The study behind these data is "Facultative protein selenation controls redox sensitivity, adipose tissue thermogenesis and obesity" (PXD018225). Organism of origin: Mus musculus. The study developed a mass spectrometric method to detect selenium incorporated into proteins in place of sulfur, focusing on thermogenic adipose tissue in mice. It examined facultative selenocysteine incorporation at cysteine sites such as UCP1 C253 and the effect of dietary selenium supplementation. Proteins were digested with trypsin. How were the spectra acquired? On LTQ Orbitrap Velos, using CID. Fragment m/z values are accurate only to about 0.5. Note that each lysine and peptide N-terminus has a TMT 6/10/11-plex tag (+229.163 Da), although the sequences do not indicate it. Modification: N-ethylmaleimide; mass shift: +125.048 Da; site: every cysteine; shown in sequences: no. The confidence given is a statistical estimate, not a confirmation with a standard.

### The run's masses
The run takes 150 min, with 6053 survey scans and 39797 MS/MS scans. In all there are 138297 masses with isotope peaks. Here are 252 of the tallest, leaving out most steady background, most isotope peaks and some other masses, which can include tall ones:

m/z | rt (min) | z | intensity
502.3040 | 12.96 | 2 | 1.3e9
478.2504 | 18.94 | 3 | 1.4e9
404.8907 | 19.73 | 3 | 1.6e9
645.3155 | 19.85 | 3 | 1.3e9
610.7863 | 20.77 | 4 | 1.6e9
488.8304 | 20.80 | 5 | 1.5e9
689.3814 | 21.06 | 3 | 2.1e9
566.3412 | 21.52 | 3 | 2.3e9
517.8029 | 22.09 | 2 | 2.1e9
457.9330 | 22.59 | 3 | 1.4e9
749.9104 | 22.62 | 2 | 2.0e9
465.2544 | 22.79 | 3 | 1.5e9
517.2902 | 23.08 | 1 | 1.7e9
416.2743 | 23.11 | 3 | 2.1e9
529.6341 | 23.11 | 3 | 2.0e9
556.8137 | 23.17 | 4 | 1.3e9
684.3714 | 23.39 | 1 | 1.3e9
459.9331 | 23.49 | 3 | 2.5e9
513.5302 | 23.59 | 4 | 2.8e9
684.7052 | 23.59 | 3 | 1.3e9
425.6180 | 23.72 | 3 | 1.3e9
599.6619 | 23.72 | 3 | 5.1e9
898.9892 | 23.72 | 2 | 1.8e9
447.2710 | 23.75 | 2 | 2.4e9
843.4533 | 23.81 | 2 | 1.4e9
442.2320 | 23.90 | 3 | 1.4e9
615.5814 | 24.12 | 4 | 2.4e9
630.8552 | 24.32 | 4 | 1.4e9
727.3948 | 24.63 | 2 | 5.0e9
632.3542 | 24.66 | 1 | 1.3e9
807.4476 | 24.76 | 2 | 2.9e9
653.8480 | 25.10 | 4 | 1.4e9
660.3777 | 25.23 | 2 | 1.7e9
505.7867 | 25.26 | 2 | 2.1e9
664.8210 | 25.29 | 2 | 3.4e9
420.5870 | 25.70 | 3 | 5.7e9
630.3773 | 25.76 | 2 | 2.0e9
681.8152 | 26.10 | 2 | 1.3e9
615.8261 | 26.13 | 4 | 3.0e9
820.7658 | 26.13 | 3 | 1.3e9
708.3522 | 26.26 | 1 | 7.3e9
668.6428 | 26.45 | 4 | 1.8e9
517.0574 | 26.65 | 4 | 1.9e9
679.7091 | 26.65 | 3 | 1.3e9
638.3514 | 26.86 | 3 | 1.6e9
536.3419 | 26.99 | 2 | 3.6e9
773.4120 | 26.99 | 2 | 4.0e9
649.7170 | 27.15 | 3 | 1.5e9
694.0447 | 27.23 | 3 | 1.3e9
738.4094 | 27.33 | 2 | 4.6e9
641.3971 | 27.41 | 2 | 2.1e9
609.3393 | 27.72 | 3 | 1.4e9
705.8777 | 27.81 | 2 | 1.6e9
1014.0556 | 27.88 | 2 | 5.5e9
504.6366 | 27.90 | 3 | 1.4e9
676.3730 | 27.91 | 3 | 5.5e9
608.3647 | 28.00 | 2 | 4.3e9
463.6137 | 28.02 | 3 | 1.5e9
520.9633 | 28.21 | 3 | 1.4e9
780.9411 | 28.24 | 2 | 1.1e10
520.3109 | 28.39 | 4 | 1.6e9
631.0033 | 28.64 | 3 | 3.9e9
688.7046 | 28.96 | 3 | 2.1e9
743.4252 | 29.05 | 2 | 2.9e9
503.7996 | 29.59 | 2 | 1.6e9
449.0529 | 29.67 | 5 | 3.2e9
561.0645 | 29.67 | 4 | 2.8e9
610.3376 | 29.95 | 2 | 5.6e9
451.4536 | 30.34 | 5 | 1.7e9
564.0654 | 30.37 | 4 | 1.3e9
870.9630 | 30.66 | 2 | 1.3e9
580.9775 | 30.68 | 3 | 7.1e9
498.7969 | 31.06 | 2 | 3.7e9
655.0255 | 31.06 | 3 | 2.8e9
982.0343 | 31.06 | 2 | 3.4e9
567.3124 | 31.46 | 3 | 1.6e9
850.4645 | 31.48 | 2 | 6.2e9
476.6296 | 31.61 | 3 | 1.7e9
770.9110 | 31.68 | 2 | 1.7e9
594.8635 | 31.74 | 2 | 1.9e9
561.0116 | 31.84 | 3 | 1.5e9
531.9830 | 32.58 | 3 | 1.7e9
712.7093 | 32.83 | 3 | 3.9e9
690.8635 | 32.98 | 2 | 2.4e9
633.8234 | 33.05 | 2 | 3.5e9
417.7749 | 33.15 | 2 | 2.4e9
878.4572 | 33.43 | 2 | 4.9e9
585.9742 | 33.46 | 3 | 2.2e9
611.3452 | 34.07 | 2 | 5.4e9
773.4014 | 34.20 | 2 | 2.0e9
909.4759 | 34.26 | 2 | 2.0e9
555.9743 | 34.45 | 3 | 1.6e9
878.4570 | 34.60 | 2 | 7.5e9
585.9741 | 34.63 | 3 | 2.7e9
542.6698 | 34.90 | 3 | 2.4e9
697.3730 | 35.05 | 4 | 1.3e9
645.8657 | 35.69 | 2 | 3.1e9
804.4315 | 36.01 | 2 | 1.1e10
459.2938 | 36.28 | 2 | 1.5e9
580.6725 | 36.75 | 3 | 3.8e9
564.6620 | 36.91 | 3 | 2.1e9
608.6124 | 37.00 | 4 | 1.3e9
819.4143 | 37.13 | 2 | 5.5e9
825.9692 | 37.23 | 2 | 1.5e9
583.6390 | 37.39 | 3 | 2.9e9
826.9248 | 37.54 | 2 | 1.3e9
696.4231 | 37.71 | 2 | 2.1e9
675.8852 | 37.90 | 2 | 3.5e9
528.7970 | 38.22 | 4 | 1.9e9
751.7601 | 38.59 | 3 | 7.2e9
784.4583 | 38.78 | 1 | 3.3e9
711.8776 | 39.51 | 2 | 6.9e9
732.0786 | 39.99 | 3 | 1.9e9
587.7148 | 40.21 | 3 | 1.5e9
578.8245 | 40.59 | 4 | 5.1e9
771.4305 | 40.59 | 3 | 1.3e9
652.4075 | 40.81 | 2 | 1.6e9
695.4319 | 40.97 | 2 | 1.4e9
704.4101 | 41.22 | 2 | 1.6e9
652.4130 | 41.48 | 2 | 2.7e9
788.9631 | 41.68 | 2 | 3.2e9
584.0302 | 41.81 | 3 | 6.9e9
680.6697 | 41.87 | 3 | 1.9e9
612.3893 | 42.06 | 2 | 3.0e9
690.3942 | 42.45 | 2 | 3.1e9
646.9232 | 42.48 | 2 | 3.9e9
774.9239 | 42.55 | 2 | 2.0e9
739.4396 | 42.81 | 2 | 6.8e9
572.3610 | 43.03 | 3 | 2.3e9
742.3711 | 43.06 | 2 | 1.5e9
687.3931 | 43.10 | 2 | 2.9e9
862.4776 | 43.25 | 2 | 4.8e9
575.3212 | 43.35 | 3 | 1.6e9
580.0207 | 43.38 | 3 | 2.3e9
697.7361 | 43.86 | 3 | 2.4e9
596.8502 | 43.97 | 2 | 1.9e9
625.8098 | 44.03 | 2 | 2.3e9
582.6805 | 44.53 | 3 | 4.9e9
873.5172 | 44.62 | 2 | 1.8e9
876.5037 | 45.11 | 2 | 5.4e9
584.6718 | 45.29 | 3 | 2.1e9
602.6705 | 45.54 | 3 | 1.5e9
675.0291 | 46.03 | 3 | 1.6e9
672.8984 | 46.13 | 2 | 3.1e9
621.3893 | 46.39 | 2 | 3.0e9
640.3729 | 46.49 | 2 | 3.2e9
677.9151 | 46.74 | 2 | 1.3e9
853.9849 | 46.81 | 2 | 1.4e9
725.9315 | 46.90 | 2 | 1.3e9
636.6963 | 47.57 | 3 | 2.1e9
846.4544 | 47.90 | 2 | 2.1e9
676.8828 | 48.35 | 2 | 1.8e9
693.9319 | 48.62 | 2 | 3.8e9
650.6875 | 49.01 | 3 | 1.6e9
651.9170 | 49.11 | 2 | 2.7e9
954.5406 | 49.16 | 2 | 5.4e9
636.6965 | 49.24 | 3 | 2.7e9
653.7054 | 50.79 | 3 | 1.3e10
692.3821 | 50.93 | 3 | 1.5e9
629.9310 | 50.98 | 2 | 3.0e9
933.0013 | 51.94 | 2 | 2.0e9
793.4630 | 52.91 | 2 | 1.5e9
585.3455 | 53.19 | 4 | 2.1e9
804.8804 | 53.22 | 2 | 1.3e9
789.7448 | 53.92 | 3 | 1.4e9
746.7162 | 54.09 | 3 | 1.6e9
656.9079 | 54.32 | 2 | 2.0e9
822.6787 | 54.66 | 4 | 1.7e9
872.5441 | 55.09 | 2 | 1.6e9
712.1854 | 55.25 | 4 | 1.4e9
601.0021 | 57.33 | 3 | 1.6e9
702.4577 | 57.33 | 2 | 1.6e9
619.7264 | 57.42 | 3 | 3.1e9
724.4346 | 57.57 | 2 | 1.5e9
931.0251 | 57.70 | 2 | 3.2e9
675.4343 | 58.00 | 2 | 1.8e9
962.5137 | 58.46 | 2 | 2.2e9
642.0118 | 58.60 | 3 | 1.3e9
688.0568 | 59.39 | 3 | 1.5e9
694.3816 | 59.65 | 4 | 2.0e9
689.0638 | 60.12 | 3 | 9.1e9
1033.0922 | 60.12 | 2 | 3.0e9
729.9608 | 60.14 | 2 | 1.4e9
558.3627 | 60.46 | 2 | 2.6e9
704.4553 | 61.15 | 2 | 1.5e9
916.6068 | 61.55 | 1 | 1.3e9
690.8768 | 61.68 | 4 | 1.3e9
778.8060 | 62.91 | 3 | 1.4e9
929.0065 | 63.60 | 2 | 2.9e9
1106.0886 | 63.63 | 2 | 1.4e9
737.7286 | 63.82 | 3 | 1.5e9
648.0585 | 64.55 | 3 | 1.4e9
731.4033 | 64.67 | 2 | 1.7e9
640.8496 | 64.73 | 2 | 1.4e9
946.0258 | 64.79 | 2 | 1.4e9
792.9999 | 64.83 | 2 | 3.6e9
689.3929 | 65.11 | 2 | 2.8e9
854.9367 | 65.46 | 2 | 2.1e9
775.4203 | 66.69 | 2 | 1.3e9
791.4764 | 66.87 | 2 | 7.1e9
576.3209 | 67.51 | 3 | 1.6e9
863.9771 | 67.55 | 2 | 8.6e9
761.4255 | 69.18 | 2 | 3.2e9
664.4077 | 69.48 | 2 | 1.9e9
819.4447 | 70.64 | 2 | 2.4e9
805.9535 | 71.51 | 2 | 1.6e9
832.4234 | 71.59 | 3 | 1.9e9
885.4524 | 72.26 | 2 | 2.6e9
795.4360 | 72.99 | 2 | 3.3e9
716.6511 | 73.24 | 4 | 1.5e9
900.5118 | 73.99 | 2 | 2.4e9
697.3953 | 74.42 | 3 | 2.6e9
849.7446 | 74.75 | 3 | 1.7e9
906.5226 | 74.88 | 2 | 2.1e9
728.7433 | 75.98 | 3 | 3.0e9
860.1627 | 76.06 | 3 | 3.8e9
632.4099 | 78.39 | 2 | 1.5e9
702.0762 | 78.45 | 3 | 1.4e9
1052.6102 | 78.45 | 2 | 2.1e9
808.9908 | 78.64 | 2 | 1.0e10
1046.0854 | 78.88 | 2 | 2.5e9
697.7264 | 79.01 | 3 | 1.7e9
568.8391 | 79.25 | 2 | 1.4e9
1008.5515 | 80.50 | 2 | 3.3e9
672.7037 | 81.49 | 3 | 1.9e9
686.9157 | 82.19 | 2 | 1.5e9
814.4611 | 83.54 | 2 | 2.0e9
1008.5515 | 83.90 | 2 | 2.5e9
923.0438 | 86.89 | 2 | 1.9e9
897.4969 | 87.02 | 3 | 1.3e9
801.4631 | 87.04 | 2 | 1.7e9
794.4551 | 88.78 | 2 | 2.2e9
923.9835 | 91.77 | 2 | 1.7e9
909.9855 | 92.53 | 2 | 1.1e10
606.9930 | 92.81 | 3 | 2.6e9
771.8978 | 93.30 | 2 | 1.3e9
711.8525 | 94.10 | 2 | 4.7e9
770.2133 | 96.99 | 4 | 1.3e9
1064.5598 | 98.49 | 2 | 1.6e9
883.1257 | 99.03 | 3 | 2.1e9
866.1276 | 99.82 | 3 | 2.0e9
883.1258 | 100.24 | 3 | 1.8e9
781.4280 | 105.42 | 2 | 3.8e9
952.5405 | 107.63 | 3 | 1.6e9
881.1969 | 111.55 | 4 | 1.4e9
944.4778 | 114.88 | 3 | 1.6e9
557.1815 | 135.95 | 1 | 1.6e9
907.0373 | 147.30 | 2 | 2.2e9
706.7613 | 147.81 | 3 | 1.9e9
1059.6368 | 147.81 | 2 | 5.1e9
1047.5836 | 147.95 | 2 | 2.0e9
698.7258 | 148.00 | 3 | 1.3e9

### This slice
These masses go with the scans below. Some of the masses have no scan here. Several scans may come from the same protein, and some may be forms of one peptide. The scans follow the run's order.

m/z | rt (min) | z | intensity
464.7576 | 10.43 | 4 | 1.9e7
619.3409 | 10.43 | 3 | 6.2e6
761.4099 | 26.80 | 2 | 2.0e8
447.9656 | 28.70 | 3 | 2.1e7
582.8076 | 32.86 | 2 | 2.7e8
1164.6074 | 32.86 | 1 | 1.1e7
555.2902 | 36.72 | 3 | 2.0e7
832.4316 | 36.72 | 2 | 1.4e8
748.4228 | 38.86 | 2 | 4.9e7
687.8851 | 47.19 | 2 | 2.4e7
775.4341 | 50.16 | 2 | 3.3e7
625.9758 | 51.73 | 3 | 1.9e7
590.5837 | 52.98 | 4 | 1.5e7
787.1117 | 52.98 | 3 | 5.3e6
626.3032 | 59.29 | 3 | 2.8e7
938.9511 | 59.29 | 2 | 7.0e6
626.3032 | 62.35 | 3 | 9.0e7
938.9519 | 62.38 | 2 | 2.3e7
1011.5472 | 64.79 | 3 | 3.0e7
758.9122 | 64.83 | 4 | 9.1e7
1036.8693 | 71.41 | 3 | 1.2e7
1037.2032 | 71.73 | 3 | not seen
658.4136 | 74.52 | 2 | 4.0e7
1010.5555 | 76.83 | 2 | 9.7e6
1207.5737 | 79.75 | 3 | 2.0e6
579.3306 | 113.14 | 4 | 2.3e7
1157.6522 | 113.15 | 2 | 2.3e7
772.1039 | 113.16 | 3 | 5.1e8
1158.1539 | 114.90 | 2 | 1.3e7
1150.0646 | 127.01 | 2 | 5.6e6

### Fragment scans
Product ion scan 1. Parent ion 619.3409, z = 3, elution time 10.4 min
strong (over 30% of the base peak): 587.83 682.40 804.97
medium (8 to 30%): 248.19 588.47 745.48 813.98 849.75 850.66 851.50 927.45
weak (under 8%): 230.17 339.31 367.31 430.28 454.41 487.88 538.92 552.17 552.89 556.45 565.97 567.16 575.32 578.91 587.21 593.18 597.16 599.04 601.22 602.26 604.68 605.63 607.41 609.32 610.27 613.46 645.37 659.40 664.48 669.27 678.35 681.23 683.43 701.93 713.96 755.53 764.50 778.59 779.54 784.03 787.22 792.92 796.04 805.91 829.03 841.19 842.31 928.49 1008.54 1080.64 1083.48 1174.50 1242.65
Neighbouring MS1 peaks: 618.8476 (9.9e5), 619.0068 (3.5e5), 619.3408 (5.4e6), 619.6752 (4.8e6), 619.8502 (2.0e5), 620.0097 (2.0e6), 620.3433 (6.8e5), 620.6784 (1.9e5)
Peptide candidates:
1) AEHAGGPPLPGAGAAPTR 95%
Source protein: Predicted gene, 21928 (Gm21928, A0ABA7IXB9)
Peak identities: 682.40: y_8-H2O; 613.46: precursor-H2O^3+; 578.91: b_10^2+; 567.16: b_3; 645.37: y_15^2+; 607.41: b_11^2+; 552.89: y_12^2+; 713.96: y_16^2+

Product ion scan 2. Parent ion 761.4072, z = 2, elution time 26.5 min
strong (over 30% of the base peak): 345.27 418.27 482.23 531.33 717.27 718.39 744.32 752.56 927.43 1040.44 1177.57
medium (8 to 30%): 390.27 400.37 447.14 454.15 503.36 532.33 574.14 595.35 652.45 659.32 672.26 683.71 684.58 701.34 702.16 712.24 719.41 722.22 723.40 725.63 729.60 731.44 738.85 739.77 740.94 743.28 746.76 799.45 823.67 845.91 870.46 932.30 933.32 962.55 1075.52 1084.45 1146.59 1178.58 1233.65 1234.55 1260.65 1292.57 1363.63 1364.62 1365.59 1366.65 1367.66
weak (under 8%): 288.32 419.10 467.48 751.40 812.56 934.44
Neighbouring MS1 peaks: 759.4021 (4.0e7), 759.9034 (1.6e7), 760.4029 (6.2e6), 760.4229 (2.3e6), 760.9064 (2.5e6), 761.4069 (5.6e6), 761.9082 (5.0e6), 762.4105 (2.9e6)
Peptide candidates:
1) DHLGFYIANSR 99%
Source protein: Inter-alpha-trypsin inhibitor heavy chain H5 (Itih5, Q8BJD1)
Peak identities: 1177.57: y_10; 927.43: y_8; 752.56: precursor-H2O^2+; 482.23: b_2; 1040.44: y_9; 345.27: b_1; 1075.52: b_7; 595.35: b_3; 962.55: b_6; 723.40: y_6; 870.46: y_7; 652.45: b_4; 1178.58: y_10 isotope; 799.45: b_5; 1146.59: b_8; 400.37: b_5^2+; 447.14: y_4; 1260.65: b_9

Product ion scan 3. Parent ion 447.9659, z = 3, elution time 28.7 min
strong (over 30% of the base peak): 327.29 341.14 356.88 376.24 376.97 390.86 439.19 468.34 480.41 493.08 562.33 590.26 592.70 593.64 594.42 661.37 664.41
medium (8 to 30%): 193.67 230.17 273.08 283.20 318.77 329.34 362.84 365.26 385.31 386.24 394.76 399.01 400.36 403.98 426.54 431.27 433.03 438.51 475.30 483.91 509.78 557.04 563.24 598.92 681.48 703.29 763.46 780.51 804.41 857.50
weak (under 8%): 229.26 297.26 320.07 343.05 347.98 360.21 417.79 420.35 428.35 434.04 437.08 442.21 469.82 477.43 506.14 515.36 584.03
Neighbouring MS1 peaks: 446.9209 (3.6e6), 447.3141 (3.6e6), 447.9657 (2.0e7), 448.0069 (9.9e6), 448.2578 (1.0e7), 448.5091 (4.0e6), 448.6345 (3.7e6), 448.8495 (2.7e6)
Peptide candidates:
1) RVPVVWK 99%
Source protein: Inter-alpha-trypsin inhibitor heavy chain H5 (Itih5, Q8BJD1)
Peak identities: 562.33: y_2; 376.24: y_1; 661.37: y_3; 390.86: b_5^2+; 341.14: b_4^2+; 193.67: b_1^2+; 780.51: b_5; 483.91: b_6^2+; 681.48: b_4; 857.50: y_5; 386.24: b_1; 563.24: y_2 isotope; 442.21: precursor-H2O^3+

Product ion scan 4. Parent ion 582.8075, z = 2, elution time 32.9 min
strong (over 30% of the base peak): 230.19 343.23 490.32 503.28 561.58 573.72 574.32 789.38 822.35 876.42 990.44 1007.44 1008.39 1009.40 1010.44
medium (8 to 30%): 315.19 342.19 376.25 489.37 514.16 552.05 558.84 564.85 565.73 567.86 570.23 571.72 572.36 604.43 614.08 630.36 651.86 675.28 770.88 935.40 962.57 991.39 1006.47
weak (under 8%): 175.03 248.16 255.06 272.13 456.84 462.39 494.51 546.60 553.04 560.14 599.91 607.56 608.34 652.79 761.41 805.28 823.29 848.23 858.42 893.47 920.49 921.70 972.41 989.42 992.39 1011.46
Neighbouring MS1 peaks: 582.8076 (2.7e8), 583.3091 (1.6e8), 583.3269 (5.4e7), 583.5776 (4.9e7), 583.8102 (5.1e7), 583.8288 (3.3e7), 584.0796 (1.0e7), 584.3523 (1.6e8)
Peptide candidates:
1) LFACSNR 99%
Source protein: Gelsolin (Gsn, P13020)
Peak identities: 822.35: y_6; 990.44: b_6; 789.38: b_4; 343.23: b_1; 490.32: b_2; 876.42: b_5; 573.72: precursor-H2O^2+; 675.28: y_5; 376.25: y_3; 315.19: a_1; 604.43: y_4; 991.39: b_6 isotope; 761.41: a_4; 175.03: y_1; 972.41: b_6-H2O; 462.39: a_2; 823.29: y_6 isotope; 858.42: b_5-H2O; 272.13: y_2-NH3; 805.28: y_6-NH3

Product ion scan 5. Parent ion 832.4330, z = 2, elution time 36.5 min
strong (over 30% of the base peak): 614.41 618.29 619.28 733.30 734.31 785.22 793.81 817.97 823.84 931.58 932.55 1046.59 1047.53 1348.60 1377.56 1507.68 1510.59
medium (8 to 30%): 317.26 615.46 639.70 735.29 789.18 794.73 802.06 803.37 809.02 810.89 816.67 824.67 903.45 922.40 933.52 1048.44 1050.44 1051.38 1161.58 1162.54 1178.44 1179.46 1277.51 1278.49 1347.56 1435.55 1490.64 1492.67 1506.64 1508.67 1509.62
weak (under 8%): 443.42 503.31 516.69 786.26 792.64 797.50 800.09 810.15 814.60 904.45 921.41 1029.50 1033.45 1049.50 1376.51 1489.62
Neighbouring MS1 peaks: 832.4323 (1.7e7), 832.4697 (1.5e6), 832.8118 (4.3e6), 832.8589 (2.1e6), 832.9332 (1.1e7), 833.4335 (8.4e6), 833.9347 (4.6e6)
Peptide candidates:
1) SWDDTSEQVVLR 99%
Source protein: Inter-alpha-trypsin inhibitor heavy chain H5 (Itih5, Q8BJD1)
Peak identities: 733.30: b_4; 618.29: b_3; 931.58: y_8; 1046.59: y_9; 823.84: precursor-H2O^2+; 614.41: y_5; 1050.44: b_7; 1178.44: b_8; 317.26: b_1; 903.45: b_6-H2O; 1161.58: y_10; 1347.56: y_11; 1277.51: b_9; 503.31: b_2; 921.41: b_6; 1489.62: b_11; 1033.45: b_7-NH3; 1029.50: y_9-NH3; 1376.51: b_10

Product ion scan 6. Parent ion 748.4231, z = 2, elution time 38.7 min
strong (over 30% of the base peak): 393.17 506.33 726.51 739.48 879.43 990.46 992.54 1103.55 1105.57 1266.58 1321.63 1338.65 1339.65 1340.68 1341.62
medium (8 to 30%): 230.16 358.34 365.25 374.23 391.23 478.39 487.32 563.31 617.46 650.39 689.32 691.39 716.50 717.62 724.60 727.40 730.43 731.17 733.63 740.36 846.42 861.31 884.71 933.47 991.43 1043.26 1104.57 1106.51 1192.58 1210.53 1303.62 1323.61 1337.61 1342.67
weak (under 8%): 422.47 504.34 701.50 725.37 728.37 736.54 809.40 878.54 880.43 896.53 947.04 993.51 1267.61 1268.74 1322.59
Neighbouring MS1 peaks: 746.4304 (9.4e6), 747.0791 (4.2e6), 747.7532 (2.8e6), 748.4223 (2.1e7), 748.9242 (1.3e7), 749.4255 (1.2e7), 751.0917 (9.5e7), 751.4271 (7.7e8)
Peptide candidates:
1) YLGSTQLLSER 99%
Source protein: Amyloid-beta A4 precursor protein-binding family A member 3 (Apba3, O88888) (or a close relative)
Peak identities: 1103.55: y_10; 990.46: y_9; 1105.57: b_8; 739.48: precursor-H2O^2+; 393.17: b_1; 992.54: b_7; 879.43: b_6; 506.33: b_2; 1321.63: b_10; 991.43: y_9 isotope; 365.25: a_1; 1104.57: y_10 isotope; 1303.62: b_10-H2O; 563.31: b_3; 933.47: y_8; 650.39: b_4; 1192.58: b_9; 846.42: y_7; 478.39: a_2; 391.23: y_3; 1106.51: b_8 isotope; 993.51: b_7 isotope; 504.34: y_4; 1322.59: b_10 isotope; 880.43: b_6 isotope

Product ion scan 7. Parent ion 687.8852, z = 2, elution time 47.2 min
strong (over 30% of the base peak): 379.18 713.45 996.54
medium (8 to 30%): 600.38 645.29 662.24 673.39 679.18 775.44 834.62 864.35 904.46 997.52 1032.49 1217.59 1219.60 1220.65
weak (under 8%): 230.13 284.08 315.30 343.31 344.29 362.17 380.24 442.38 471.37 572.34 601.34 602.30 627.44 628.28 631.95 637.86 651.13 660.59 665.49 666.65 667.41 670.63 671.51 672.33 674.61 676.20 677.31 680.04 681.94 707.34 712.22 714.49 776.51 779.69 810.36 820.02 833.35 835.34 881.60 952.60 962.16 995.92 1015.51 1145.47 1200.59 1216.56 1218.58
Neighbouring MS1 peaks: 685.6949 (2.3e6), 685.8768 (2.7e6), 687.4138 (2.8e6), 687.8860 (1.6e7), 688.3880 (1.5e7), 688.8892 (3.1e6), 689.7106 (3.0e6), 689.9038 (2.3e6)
Peptide candidates:
1) LQQ[+0.9840]LPADFGR 99%
Source protein: Leucine-rich repeat-containing protein 59 (Lrrc59, Q922Q8)
Peak identities: 996.54: b_7; 379.18: y_3; 713.45: b_4; 600.38: b_3; 645.29: y_6-NH3; 775.44: y_7; 997.52: b_7 isotope; 1032.49: y_9; 662.24: y_6; 679.18: precursor-H2O^2+; 904.46: y_8; 1015.51: y_9-NH3; 471.37: b_2; 881.60: b_6; 343.31: b_1; 1200.59: b_9; 714.49: b_4 isotope; 380.24: y_3 isotope; 572.34: a_3; 315.30: a_1; 362.17: y_3-NH3; 810.36: b_5; 601.34: b_3 isotope; 776.51: y_7 isotope

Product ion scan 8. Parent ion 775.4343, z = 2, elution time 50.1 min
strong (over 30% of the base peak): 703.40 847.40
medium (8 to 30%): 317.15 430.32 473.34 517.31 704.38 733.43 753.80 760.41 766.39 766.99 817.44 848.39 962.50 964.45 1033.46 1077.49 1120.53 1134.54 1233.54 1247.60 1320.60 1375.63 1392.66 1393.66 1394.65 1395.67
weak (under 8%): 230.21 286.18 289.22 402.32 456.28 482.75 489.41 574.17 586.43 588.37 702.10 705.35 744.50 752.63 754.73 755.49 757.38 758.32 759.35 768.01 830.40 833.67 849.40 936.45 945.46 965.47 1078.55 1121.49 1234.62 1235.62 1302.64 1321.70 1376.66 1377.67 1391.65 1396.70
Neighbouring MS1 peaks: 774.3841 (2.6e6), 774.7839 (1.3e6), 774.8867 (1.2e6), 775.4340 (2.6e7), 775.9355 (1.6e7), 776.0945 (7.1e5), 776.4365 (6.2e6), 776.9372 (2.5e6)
Peptide candidates:
1) SLSADNFIGIQR 99%
Source protein: Cyclin-Y-like protein 1 (Ccnyl1, D3YUJ3)
Peak identities: 847.40: y_7; 703.40: b_5; 1120.53: y_10; 1077.49: b_8; 964.45: b_7; 1134.54: b_9; 848.39: y_7 isotope; 766.39: precursor-H2O^2+; 1233.54: y_11; 1033.46: y_9; 817.44: b_6; 1375.63: b_11; 962.50: y_8; 704.38: b_5 isotope; 1247.60: b_10; 317.15: b_1; 517.31: b_3; 430.32: b_2; 473.34: y_4; 733.43: y_6; 830.40: y_7-NH3; 586.43: y_5; 588.37: b_4; 456.28: y_4-NH3; 402.32: a_2; 1121.49: y_10 isotope; 289.22: a_1; 1078.55: b_8 isotope; 1376.66: b_11 isotope; 965.47: b_7 isotope; 286.18: y_2-NH3; 489.41: a_3; 1234.62: y_11 isotope; 936.45: a_7; 945.46: y_8-NH3

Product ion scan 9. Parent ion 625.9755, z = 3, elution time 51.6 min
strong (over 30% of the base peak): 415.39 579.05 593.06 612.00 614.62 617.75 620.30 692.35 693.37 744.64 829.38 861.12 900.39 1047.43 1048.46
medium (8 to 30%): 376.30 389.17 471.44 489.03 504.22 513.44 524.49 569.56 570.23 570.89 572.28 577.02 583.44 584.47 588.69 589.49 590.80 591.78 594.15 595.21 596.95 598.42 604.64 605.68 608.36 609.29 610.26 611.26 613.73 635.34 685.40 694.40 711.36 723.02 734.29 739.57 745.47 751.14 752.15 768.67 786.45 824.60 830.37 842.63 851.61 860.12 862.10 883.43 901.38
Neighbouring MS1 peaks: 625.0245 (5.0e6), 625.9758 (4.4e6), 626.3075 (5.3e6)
Peptide candidates:
1) NCLTNFHGMDLTR 99%
Source protein: Small ribosomal subunit protein eS1 (Rps3a, P97351)
Peak identities: 692.35: y_6; 744.64: b_10^2+; 593.06: b_7^2+; 693.37: y_6 isotope; 415.39: y_7^2+; 620.30: precursor-H2O^3+; 829.38: y_7; 900.39: b_5; 1047.43: b_6; 389.17: y_3; 572.28: b_2; 901.38: b_5 isotope; 635.34: y_5; 685.40: b_3; 851.61: b_12^2+; 883.43: b_5-NH3; 786.45: b_4; 524.49: b_6^2+; 504.22: y_4

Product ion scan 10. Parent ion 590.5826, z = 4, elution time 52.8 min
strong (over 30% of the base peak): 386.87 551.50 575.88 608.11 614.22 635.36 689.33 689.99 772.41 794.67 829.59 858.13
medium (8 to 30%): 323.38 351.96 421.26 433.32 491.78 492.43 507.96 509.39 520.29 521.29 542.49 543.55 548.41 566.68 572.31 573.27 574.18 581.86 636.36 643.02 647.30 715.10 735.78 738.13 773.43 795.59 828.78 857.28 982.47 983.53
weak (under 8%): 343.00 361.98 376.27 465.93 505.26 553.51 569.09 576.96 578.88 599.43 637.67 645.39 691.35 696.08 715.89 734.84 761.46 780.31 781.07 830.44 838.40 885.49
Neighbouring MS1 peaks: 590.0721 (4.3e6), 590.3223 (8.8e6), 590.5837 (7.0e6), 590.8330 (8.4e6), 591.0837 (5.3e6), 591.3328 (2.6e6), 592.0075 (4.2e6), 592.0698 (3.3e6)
Peptide candidates:
1) KACQSIYPLHDVFVR 99%
Source protein: Small ribosomal subunit protein eS1 (Rps3a, P97351)
Peak identities: 608.11: b_6^2+; 794.67: b_9^2+; 689.33: b_7^2+; 614.22: b_11^3+; 386.87: y_6^2+; 635.36: y_5; 551.50: b_5^2+; 772.41: y_6; 575.88: b_10^3+; 520.29: y_4; 636.36: y_5 isotope; 491.78: y_8^2+; 647.30: b_12^3+; 773.43: y_6 isotope; 738.13: b_8^2+; 982.47: y_8; 507.96: b_4^2+; 521.29: y_4 isotope; 983.53: y_8 isotope; 421.26: y_3; 885.49: y_7

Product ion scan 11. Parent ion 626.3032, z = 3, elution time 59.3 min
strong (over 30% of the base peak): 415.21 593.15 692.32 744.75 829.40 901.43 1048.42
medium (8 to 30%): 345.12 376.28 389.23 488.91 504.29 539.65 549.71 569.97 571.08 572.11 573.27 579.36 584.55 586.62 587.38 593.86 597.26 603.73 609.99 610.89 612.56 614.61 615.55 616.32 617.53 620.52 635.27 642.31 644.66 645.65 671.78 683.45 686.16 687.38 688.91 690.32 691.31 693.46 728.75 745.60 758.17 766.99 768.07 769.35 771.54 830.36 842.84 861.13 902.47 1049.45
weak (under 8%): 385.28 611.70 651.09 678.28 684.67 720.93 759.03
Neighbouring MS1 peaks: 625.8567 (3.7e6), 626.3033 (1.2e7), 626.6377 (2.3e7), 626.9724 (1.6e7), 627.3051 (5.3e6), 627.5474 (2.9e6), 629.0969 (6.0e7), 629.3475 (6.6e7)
Against scan 9, the neutral mass is about 0.98 Da heavier. The peaks in common include that scan's b_7^2+, b_10^2+, y_3, y_4, y_5, y_6, y_7 and y_7^2+.
Peptide candidates:
1) N[+0.9840]CLTNFHGMDLTR 98%
Source protein: Small ribosomal subunit protein eS1 (Rps3a, P97351)
Peak identities: 692.32: y_6; 593.15: b_7^2+; 1048.42: b_6; 744.75: b_10^2+; 829.40: y_7; 901.43: b_5; 415.21: y_7^2+; 766.99: y_12^2+; 389.23: y_3; 620.52: precursor-H2O^3+; 345.12: b_1; 1049.45: b_6 isotope; 693.46: y_6 isotope; 830.36: y_7 isotope; 488.91: y_8^2+; 769.35: b_4-H2O; 504.29: y_4; 902.47: b_5 isotope; 635.27: y_5; 678.28: b_9-H2O^2+

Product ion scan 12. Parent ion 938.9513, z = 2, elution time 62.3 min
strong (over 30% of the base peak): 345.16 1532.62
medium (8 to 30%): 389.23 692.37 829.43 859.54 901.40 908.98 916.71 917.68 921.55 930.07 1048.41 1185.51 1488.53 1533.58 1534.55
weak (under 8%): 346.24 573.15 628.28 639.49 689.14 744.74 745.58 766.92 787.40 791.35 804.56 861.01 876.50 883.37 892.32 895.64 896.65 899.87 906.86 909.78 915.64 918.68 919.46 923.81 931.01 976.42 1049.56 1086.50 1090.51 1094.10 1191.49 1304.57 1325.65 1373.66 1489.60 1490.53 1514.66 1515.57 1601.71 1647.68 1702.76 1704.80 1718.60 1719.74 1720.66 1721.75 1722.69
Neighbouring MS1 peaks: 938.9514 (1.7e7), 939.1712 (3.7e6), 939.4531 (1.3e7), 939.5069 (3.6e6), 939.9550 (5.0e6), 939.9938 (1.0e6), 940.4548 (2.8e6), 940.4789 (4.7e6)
Same neutral mass as scan 11, in a different charge state, but 3 min later. The peaks in common include scan 11's b_1, b_5, b_6, y_3, y_6, y_7 and y_12^2+.
Peptide candidates:
1) N[+0.9840]CLTNFHGMDLTR 99%
Source protein: Small ribosomal subunit protein eS1 (Rps3a, P97351)
Peak identities: 1532.62: y_12; 345.16: b_1; 1488.53: b_10; 1533.58: y_12 isotope; 930.07: precursor-H2O^2+; 389.23: y_3; 1185.51: b_7; 829.43: y_7; 692.37: y_6; 1048.41: b_6; 901.40: b_5; 1191.49: y_10; 1489.60: b_10 isotope; 1515.57: y_12-NH3; 976.42: y_8; 1304.57: y_11; 1514.66: y_12-H2O; 1090.51: y_9; 787.40: b_4; 883.37: b_5-H2O; 1702.76: b_12; 766.92: y_12^2+; 1601.71: b_11; 573.15: b_2; 1049.56: b_6 isotope; 1373.66: b_9

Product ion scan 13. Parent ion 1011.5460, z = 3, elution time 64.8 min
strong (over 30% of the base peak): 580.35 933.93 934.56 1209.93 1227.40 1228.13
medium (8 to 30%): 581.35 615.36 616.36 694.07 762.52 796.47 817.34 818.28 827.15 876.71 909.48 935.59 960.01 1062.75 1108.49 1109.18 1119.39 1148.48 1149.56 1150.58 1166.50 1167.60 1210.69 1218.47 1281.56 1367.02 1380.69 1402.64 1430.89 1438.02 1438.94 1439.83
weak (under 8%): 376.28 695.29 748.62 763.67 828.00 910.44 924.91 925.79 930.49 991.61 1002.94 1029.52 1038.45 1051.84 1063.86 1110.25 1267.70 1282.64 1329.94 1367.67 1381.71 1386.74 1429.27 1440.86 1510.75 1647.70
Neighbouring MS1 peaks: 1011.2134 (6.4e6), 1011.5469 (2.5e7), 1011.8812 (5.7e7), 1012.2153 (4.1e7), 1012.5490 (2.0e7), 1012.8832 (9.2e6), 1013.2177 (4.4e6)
Peptide candidates:
1) AAQDSDLVKHEVDQELTDGFK 99%
Source protein: Isoform 2 of Torsin-1A-interacting protein 1 (Tor1aip1, Q921T2-2) (or a close relative)
Peak identities: 1227.40: b_18^2+; 580.35: y_3; 933.93: b_13^2+; 1209.93: y_17^2+; 615.36: b_4; 1166.50: y_8; 817.34: b_6; 1062.75: b_15^2+; 827.15: b_11^2+; 581.35: y_3 isotope; 762.52: b_10^2+; 1167.60: y_8 isotope; 876.71: b_12^2+; 1149.56: y_8-NH3; 694.07: b_9^2+; 818.28: b_6 isotope; 1108.49: y_15^2+; 1119.39: b_16^2+; 1148.48: y_8-H2O; 1380.69: y_10; 1150.58: y_8-NH3 isotope; 1281.56: y_9; 1367.02: y_20^2+; 616.36: b_4 isotope; 796.47: y_5; 909.48: y_6; 1029.52: b_8; 1381.71: y_10 isotope; 1038.45: y_7; 376.28: y_1; 1282.64: y_9 isotope; 930.49: b_7; 910.44: y_6 isotope; 1386.74: b_9; 924.91: b_13-H2O^2+

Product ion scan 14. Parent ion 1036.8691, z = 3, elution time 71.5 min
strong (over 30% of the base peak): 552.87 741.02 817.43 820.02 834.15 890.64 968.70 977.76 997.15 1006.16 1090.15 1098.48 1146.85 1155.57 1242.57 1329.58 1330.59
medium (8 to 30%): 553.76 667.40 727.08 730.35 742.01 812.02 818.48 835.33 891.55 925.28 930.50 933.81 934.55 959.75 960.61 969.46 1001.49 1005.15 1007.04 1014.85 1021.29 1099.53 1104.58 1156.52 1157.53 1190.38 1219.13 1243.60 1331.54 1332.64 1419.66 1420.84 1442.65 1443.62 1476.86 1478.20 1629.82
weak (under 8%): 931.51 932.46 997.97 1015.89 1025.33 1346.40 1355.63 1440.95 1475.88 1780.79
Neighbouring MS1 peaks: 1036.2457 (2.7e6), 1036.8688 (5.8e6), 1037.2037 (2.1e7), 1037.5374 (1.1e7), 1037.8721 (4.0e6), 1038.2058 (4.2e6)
Peptide candidates:
1) SEKEGDTQFWLSSGPALSGSWQPR 99%
Source protein: CD109 antigen (Cd109, Q8R422)
Peak identities: 890.64: b_11^2+; 834.15: b_10^2+; 1006.16: b_14^2+; 741.02: b_9^2+; 1098.48: y_10; 1155.57: y_11; 1329.58: y_13; 1146.85: b_17^2+; 552.87: b_6^2+; 997.15: b_14-H2O^2+; 817.43: y_7; 977.76: b_13^2+; 1090.15: b_16^2+; 1242.57: y_12; 1156.52: y_11 isotope; 1419.66: b_22^2+; 1099.53: y_10 isotope; 667.40: b_8^2+; 1442.65: y_14; 1243.60: y_12 isotope; 1443.62: y_14 isotope; 933.81: b_12^2+; 818.48: y_7 isotope; 1104.58: b_6; 930.50: y_8; 1190.38: b_18^2+; 730.35: y_6; 1001.49: y_9; 1355.63: b_21^2+; 1346.40: b_21-H2O^2+; 932.46: b_4; 931.51: y_8 isotope

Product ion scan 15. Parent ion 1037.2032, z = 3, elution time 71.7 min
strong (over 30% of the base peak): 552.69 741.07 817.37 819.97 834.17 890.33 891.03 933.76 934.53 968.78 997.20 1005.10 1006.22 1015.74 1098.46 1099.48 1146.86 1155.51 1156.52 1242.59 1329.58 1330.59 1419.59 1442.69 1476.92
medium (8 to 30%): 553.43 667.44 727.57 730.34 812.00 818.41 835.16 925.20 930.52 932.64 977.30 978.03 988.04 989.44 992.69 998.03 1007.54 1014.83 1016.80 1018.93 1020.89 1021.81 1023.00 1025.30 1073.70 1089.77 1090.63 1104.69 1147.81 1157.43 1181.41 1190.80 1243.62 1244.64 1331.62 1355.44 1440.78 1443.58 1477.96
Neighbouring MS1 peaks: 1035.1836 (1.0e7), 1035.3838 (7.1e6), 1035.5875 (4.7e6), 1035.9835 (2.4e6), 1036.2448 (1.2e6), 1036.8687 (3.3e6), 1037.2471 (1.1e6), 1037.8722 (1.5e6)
Peptide candidates:
1) SEKEGDTQFWLSSGPALSGSWQPR with an M+1 precursor 98%
Source protein: CD109 antigen (Cd109, Q8R422)
Peak identities: 834.17: b_10^2+; 741.07: b_9^2+; 1006.22: b_14^2+; 890.33: b_11^2+; 1329.58: y_13; 1098.46: y_10; 1419.59: b_22^2+; 1155.51: y_11; 1099.48: y_10 isotope; 1146.86: b_17^2+; 1156.52: y_11 isotope; 552.69: b_6^2+; 1242.59: y_12; 817.37: y_7; 933.76: b_12^2+; 1442.69: y_14; 1243.62: y_12 isotope; 667.44: b_8^2+; 730.34: y_6; 1443.58: y_14 isotope; 1104.69: b_6; 977.30: b_13^2+; 818.41: y_7 isotope; 930.52: y_8; 1355.44: b_21^2+; 989.44: b_5

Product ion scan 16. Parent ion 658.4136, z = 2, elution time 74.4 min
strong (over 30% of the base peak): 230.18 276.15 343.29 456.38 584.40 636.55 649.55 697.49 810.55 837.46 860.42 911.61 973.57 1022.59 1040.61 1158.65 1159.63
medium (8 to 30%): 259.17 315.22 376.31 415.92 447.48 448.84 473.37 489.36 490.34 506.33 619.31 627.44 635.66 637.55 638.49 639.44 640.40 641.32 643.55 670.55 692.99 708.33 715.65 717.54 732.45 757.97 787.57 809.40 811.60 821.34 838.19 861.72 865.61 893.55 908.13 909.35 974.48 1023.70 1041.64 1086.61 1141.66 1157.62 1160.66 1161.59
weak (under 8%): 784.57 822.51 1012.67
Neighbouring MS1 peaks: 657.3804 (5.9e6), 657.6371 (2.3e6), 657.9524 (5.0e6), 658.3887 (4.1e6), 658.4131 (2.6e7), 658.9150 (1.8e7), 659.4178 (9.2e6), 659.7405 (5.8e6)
Peptide candidates:
1) IIQLLTETR 99%
Source protein: Amyloid-beta A4 precursor protein-binding family A member 3 (Apba3, O88888)
Peak identities: 973.57: y_8; 1040.61: b_7; 276.15: y_2; 810.55: b_5; 697.49: b_4; 649.55: precursor-H2O^2+; 343.29: b_1; 860.42: y_7; 584.40: b_3; 911.61: b_6; 456.38: b_2; 732.45: y_6; 974.48: y_8 isotope; 315.22: a_1; 1141.66: b_8; 619.31: y_5; 1041.64: b_7 isotope; 893.55: b_6-H2O; 259.17: y_2-NH3; 506.33: y_4; 811.60: b_5 isotope; 1012.67: a_7

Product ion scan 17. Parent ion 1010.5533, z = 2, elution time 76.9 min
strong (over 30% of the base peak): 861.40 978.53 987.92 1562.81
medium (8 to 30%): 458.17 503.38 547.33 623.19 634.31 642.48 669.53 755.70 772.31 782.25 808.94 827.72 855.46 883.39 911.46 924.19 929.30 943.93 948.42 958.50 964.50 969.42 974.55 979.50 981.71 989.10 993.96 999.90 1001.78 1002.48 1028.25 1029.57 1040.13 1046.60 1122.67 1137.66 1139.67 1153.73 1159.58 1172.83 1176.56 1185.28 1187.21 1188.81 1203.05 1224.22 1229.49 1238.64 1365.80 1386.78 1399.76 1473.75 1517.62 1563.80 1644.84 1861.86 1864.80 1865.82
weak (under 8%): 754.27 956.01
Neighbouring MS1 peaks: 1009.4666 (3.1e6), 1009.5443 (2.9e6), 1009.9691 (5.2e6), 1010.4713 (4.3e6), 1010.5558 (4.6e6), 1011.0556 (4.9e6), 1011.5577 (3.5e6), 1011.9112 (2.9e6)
Peptide candidates:
1) CPNLTYLNLSGNK 99%
Source protein: Acidic leucine-rich nuclear phosphoprotein 32 family member E (Anp32e, P97822)
Peak identities: 861.40: y_6; 1562.81: y_12; 1137.66: y_8; 1159.58: b_7; 1001.78: precursor-H2O^2+; 1238.64: y_9; 634.31: y_4; 782.25: b_4 or y_12^2+; 1644.84: b_12; 1386.78: b_9; 883.39: b_5; 458.17: b_1; 974.55: y_7; 1563.80: y_12 isotope; 855.46: a_5; 547.33: y_3; 1046.60: b_6; 1473.75: b_10; 754.27: a_4

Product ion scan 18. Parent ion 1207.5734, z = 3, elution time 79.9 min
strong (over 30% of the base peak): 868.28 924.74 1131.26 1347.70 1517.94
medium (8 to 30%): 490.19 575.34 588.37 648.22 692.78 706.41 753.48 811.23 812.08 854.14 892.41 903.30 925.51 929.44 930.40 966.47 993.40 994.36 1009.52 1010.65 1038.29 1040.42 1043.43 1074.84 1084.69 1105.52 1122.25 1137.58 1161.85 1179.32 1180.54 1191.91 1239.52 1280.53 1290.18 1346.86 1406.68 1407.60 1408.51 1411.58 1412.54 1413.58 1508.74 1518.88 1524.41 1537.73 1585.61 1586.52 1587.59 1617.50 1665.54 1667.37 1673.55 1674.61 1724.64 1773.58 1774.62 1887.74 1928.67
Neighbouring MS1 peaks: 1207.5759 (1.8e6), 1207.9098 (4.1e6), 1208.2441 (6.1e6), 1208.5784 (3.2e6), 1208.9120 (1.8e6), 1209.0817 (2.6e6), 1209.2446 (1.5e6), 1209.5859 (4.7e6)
Peptide candidates:
1) DQDFPAHENQPLLLTSGCQENPQEWVDR 90%
Source protein: Isoform 2 of Torsin-1A-interacting protein 1 (Tor1aip1, Q921T2-2) (or a close relative)
Peak identities: 868.28: b_13^2+; 924.74: b_14^2+; 929.44: y_7; 706.41: b_10^2+; 588.37: b_3; 1774.62: y_14 isotope; 930.40: y_7 isotope; 1346.86: b_21^2+; 1773.58: y_14; 1040.42: b_7; 1105.52: y_18^2+; 1043.43: y_8; 1412.54: b_10 isotope; 1586.52: y_12 isotope; 1585.61: y_12; 1411.58: b_10; 903.30: b_6; 1009.52: b_16-H2O^2+; 575.34: y_4; 1508.74: b_11

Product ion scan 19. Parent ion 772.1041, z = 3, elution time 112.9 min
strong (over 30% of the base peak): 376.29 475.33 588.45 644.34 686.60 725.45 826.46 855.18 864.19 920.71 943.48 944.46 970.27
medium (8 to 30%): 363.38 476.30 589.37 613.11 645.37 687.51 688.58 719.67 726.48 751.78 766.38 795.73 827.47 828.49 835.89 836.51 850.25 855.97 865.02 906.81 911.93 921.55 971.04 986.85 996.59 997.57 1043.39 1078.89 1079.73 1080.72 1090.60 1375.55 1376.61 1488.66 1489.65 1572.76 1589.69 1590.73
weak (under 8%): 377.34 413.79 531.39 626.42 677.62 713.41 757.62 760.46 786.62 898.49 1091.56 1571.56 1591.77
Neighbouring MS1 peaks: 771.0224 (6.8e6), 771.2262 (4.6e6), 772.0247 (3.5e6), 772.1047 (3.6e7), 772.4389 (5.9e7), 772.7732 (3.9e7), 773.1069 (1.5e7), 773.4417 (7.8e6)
Peptide candidates:
1) LSTLPSDFCGLTHLVK 99%
Source protein: Leucine-rich repeat-containing protein 59 (Lrrc59, Q922Q8)
Peak identities: 920.71: b_14^2+; 475.33: y_2; 588.45: y_3; 864.19: b_13^2+; 943.48: b_7; 686.60: y_9^2+; 644.34: b_4; 970.27: b_15^2+; 855.18: b_13-H2O^2+; 725.45: y_4; 376.29: y_1; 944.46: b_7 isotope; 826.46: y_5; 476.30: y_2 isotope; 726.48: y_4 isotope; 589.37: y_3 isotope; 645.37: b_4 isotope; 363.38: y_4^2+; 986.85: y_15^2+; 827.47: y_5 isotope; 795.73: b_12^2+; 1589.69: b_12; 1375.55: b_10; 1090.60: b_8; 1376.61: b_10 isotope; 1488.66: b_11; 835.89: y_12^2+; 996.59: y_7; 613.11: y_8^2+; 997.57: y_7 isotope; 766.38: precursor-H2O^3+; 413.79: y_5^2+; 531.39: b_3; 713.41: a_5; 377.34: y_1 isotope; 626.42: b_4-H2O; 1091.56: b_8 isotope; 786.62: b_12-H2O^2+

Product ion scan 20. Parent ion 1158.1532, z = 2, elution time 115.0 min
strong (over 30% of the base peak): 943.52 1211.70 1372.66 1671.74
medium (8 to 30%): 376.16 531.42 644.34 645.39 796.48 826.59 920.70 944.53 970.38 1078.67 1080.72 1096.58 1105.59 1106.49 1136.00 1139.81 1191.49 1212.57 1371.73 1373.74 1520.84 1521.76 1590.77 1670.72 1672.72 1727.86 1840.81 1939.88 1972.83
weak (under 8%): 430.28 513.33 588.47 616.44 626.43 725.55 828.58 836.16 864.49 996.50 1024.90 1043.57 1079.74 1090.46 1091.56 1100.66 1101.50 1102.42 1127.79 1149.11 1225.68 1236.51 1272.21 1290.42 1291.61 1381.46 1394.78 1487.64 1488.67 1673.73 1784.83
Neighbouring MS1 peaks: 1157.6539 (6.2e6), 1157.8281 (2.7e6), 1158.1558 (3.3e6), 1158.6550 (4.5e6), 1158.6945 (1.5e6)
Peptide candidates:
1) LSTLPSDFCGLTHLVK with an M+1 precursor 99%
Source protein: Leucine-rich repeat-containing protein 59 (Lrrc59, Q922Q8)
Peak identities: 943.52: b_7; 644.34: b_4; 1670.72: y_12; 1371.73: y_9; 944.53: b_7 isotope; 531.42: b_3; 920.70: b_14^2+; 376.16: y_1; 645.39: b_4 isotope; 826.59: y_5; 1488.67: b_11; 996.50: y_7; 836.16: y_12^2+; 828.58: b_6; 513.33: b_3-H2O; 616.44: a_4; 725.55: y_4; 588.47: y_3; 626.43: b_4-H2O; 430.28: b_2; 1090.46: b_8

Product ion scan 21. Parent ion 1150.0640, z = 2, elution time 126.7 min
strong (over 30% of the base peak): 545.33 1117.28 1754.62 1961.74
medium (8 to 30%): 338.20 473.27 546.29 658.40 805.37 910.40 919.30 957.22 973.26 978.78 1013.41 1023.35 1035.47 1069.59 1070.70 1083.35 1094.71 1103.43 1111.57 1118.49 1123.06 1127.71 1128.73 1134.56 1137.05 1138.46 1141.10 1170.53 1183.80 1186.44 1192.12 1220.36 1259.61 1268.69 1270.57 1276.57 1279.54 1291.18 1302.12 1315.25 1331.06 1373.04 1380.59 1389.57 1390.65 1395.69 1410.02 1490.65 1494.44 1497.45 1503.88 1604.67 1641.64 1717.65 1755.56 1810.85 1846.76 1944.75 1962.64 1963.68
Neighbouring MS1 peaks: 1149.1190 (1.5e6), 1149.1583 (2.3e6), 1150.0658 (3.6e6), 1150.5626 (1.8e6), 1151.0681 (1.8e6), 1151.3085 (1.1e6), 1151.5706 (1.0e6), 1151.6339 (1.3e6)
Peptide candidates:
1) SLDLFNCEITNLEDYR 99%
Source protein: Acidic leucine-rich nuclear phosphoprotein 32 family member E (Anp32e, P97822)
Peak identities: 1961.74: b_14; 1754.62: y_13; 545.33: b_3; 1389.57: b_9; 658.40: b_4; 1276.57: b_8; 1641.64: y_12; 338.20: y_2; 1023.35: y_8; 1494.44: y_11; 1380.59: y_10; 1755.56: y_13 isotope; 1141.10: precursor-H2O^2+; 805.37: b_5; 1390.65: b_9 isotope; 1717.65: b_12; 1259.61: b_8-NH3; 1604.67: b_11; 1846.76: b_13; 919.30: b_6; 1490.65: b_10; 1944.75: b_14-NH3; 910.40: y_7; 546.29: b_3 isotope; 1962.64: b_14 isotope

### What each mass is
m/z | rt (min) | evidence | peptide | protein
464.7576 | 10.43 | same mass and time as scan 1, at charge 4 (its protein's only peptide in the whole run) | AEHAGGPPLPGAGAAPTR | Predicted gene, 21928 (A0ABA7IXB9) (rests on one peptide)
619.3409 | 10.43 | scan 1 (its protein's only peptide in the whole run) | AEHAGGPPLPGAGAAPTR | Predicted gene, 21928 (A0ABA7IXB9) (rests on one peptide)
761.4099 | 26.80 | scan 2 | DHLGFYIANSR | Itih5
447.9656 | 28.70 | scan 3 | RVPVVWK | Itih5
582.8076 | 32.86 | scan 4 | LFACSNR | Gsn
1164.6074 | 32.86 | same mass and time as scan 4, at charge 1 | LFACSNR | Gsn
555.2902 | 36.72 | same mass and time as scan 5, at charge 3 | SWDDTSEQVVLR | Itih5
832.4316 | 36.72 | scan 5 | SWDDTSEQVVLR | Itih5
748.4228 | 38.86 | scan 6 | YLGSTQLLSER | Apba3 (or a close relative)
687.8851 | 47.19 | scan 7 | LQQ[+0.9840]LPADFGR | Lrrc59
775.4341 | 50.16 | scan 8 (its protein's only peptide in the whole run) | SLSADNFIGIQR | Ccnyl1 (rests on one peptide)
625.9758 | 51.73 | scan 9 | NCLTNFHGMDLTR | Rps3a
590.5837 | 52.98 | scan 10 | KACQSIYPLHDVFVR | Rps3a
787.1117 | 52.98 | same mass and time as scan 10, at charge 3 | KACQSIYPLHDVFVR | Rps3a
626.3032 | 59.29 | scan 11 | N[+0.9840]CLTNFHGMDLTR | Rps3a
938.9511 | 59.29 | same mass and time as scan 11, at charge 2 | N[+0.9840]CLTNFHGMDLTR | Rps3a
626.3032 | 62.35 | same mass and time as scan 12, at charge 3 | N[+0.9840]CLTNFHGMDLTR | Rps3a
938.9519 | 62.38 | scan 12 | N[+0.9840]CLTNFHGMDLTR | Rps3a
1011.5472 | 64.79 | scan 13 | AAQDSDLVKHEVDQELTDGFK | Tor1aip1 (or a close relative)
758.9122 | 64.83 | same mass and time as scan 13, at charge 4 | AAQDSDLVKHEVDQELTDGFK | Tor1aip1 (or a close relative)
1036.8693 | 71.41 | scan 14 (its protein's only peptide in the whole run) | SEKEGDTQFWLSSGPALSGSWQPR | Cd109 (rests on one peptide)
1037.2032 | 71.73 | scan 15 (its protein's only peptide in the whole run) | SEKEGDTQFWLSSGPALSGSWQPR with an M+1 precursor | Cd109 (rests on one peptide)
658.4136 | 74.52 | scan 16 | IIQLLTETR | Apba3
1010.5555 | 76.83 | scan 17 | CPNLTYLNLSGNK | Anp32e
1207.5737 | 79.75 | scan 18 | DQDFPAHENQPLLLTSGCQENPQEWVDR | Tor1aip1 (or a close relative)
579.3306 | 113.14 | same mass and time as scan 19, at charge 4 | LSTLPSDFCGLTHLVK | Lrrc59
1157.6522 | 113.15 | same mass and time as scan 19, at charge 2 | LSTLPSDFCGLTHLVK | Lrrc59
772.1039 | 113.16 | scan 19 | LSTLPSDFCGLTHLVK | Lrrc59
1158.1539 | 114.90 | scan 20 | LSTLPSDFCGLTHLVK with an M+1 precursor | Lrrc59
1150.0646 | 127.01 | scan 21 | SLDLFNCEITNLEDYR | Anp32e

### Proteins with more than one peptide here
- Scans 2, 3 and 5: 3 peptides of Inter-alpha-trypsin inhibitor heavy chain H5 (Itih5, Q8BJD1). These scans cover residues 23-34, 822-832 and 885-891 of its 952 residues.
- Scans 6 and 16: 2 peptides of Amyloid-beta A4 precursor protein-binding family A member 3 (Apba3, O88888). These scans cover residues 222-232 and 539-547 of its 571 residues. 1 of the peptides could also come from a close relative.
- Scans 7, 19 and 20: 2 peptides of Leucine-rich repeat-containing protein 59 (Lrrc59, Q922Q8). These scans cover residues 51-66 and 74-83 of its 307 residues.
- Scans 9, 10, 11 and 12: 2 peptides of Small ribosomal subunit protein eS1 (Rps3a, P97351). These scans cover residues 95-107 and 199-213 of its 264 residues.
- Scans 13 and 18: 2 peptides of Isoform 2 of Torsin-1A-interacting protein 1 (Tor1aip1, Q921T2-2). These scans cover residues 260-287 and 443-463 of its 576 residues. Each could also come from a close relative.
- Scans 17 and 21: 2 peptides of Acidic leucine-rich nuclear phosphoprotein 32 family member E (Anp32e, P97822). These scans cover residues 87-99 and 117-132 of its 260 residues.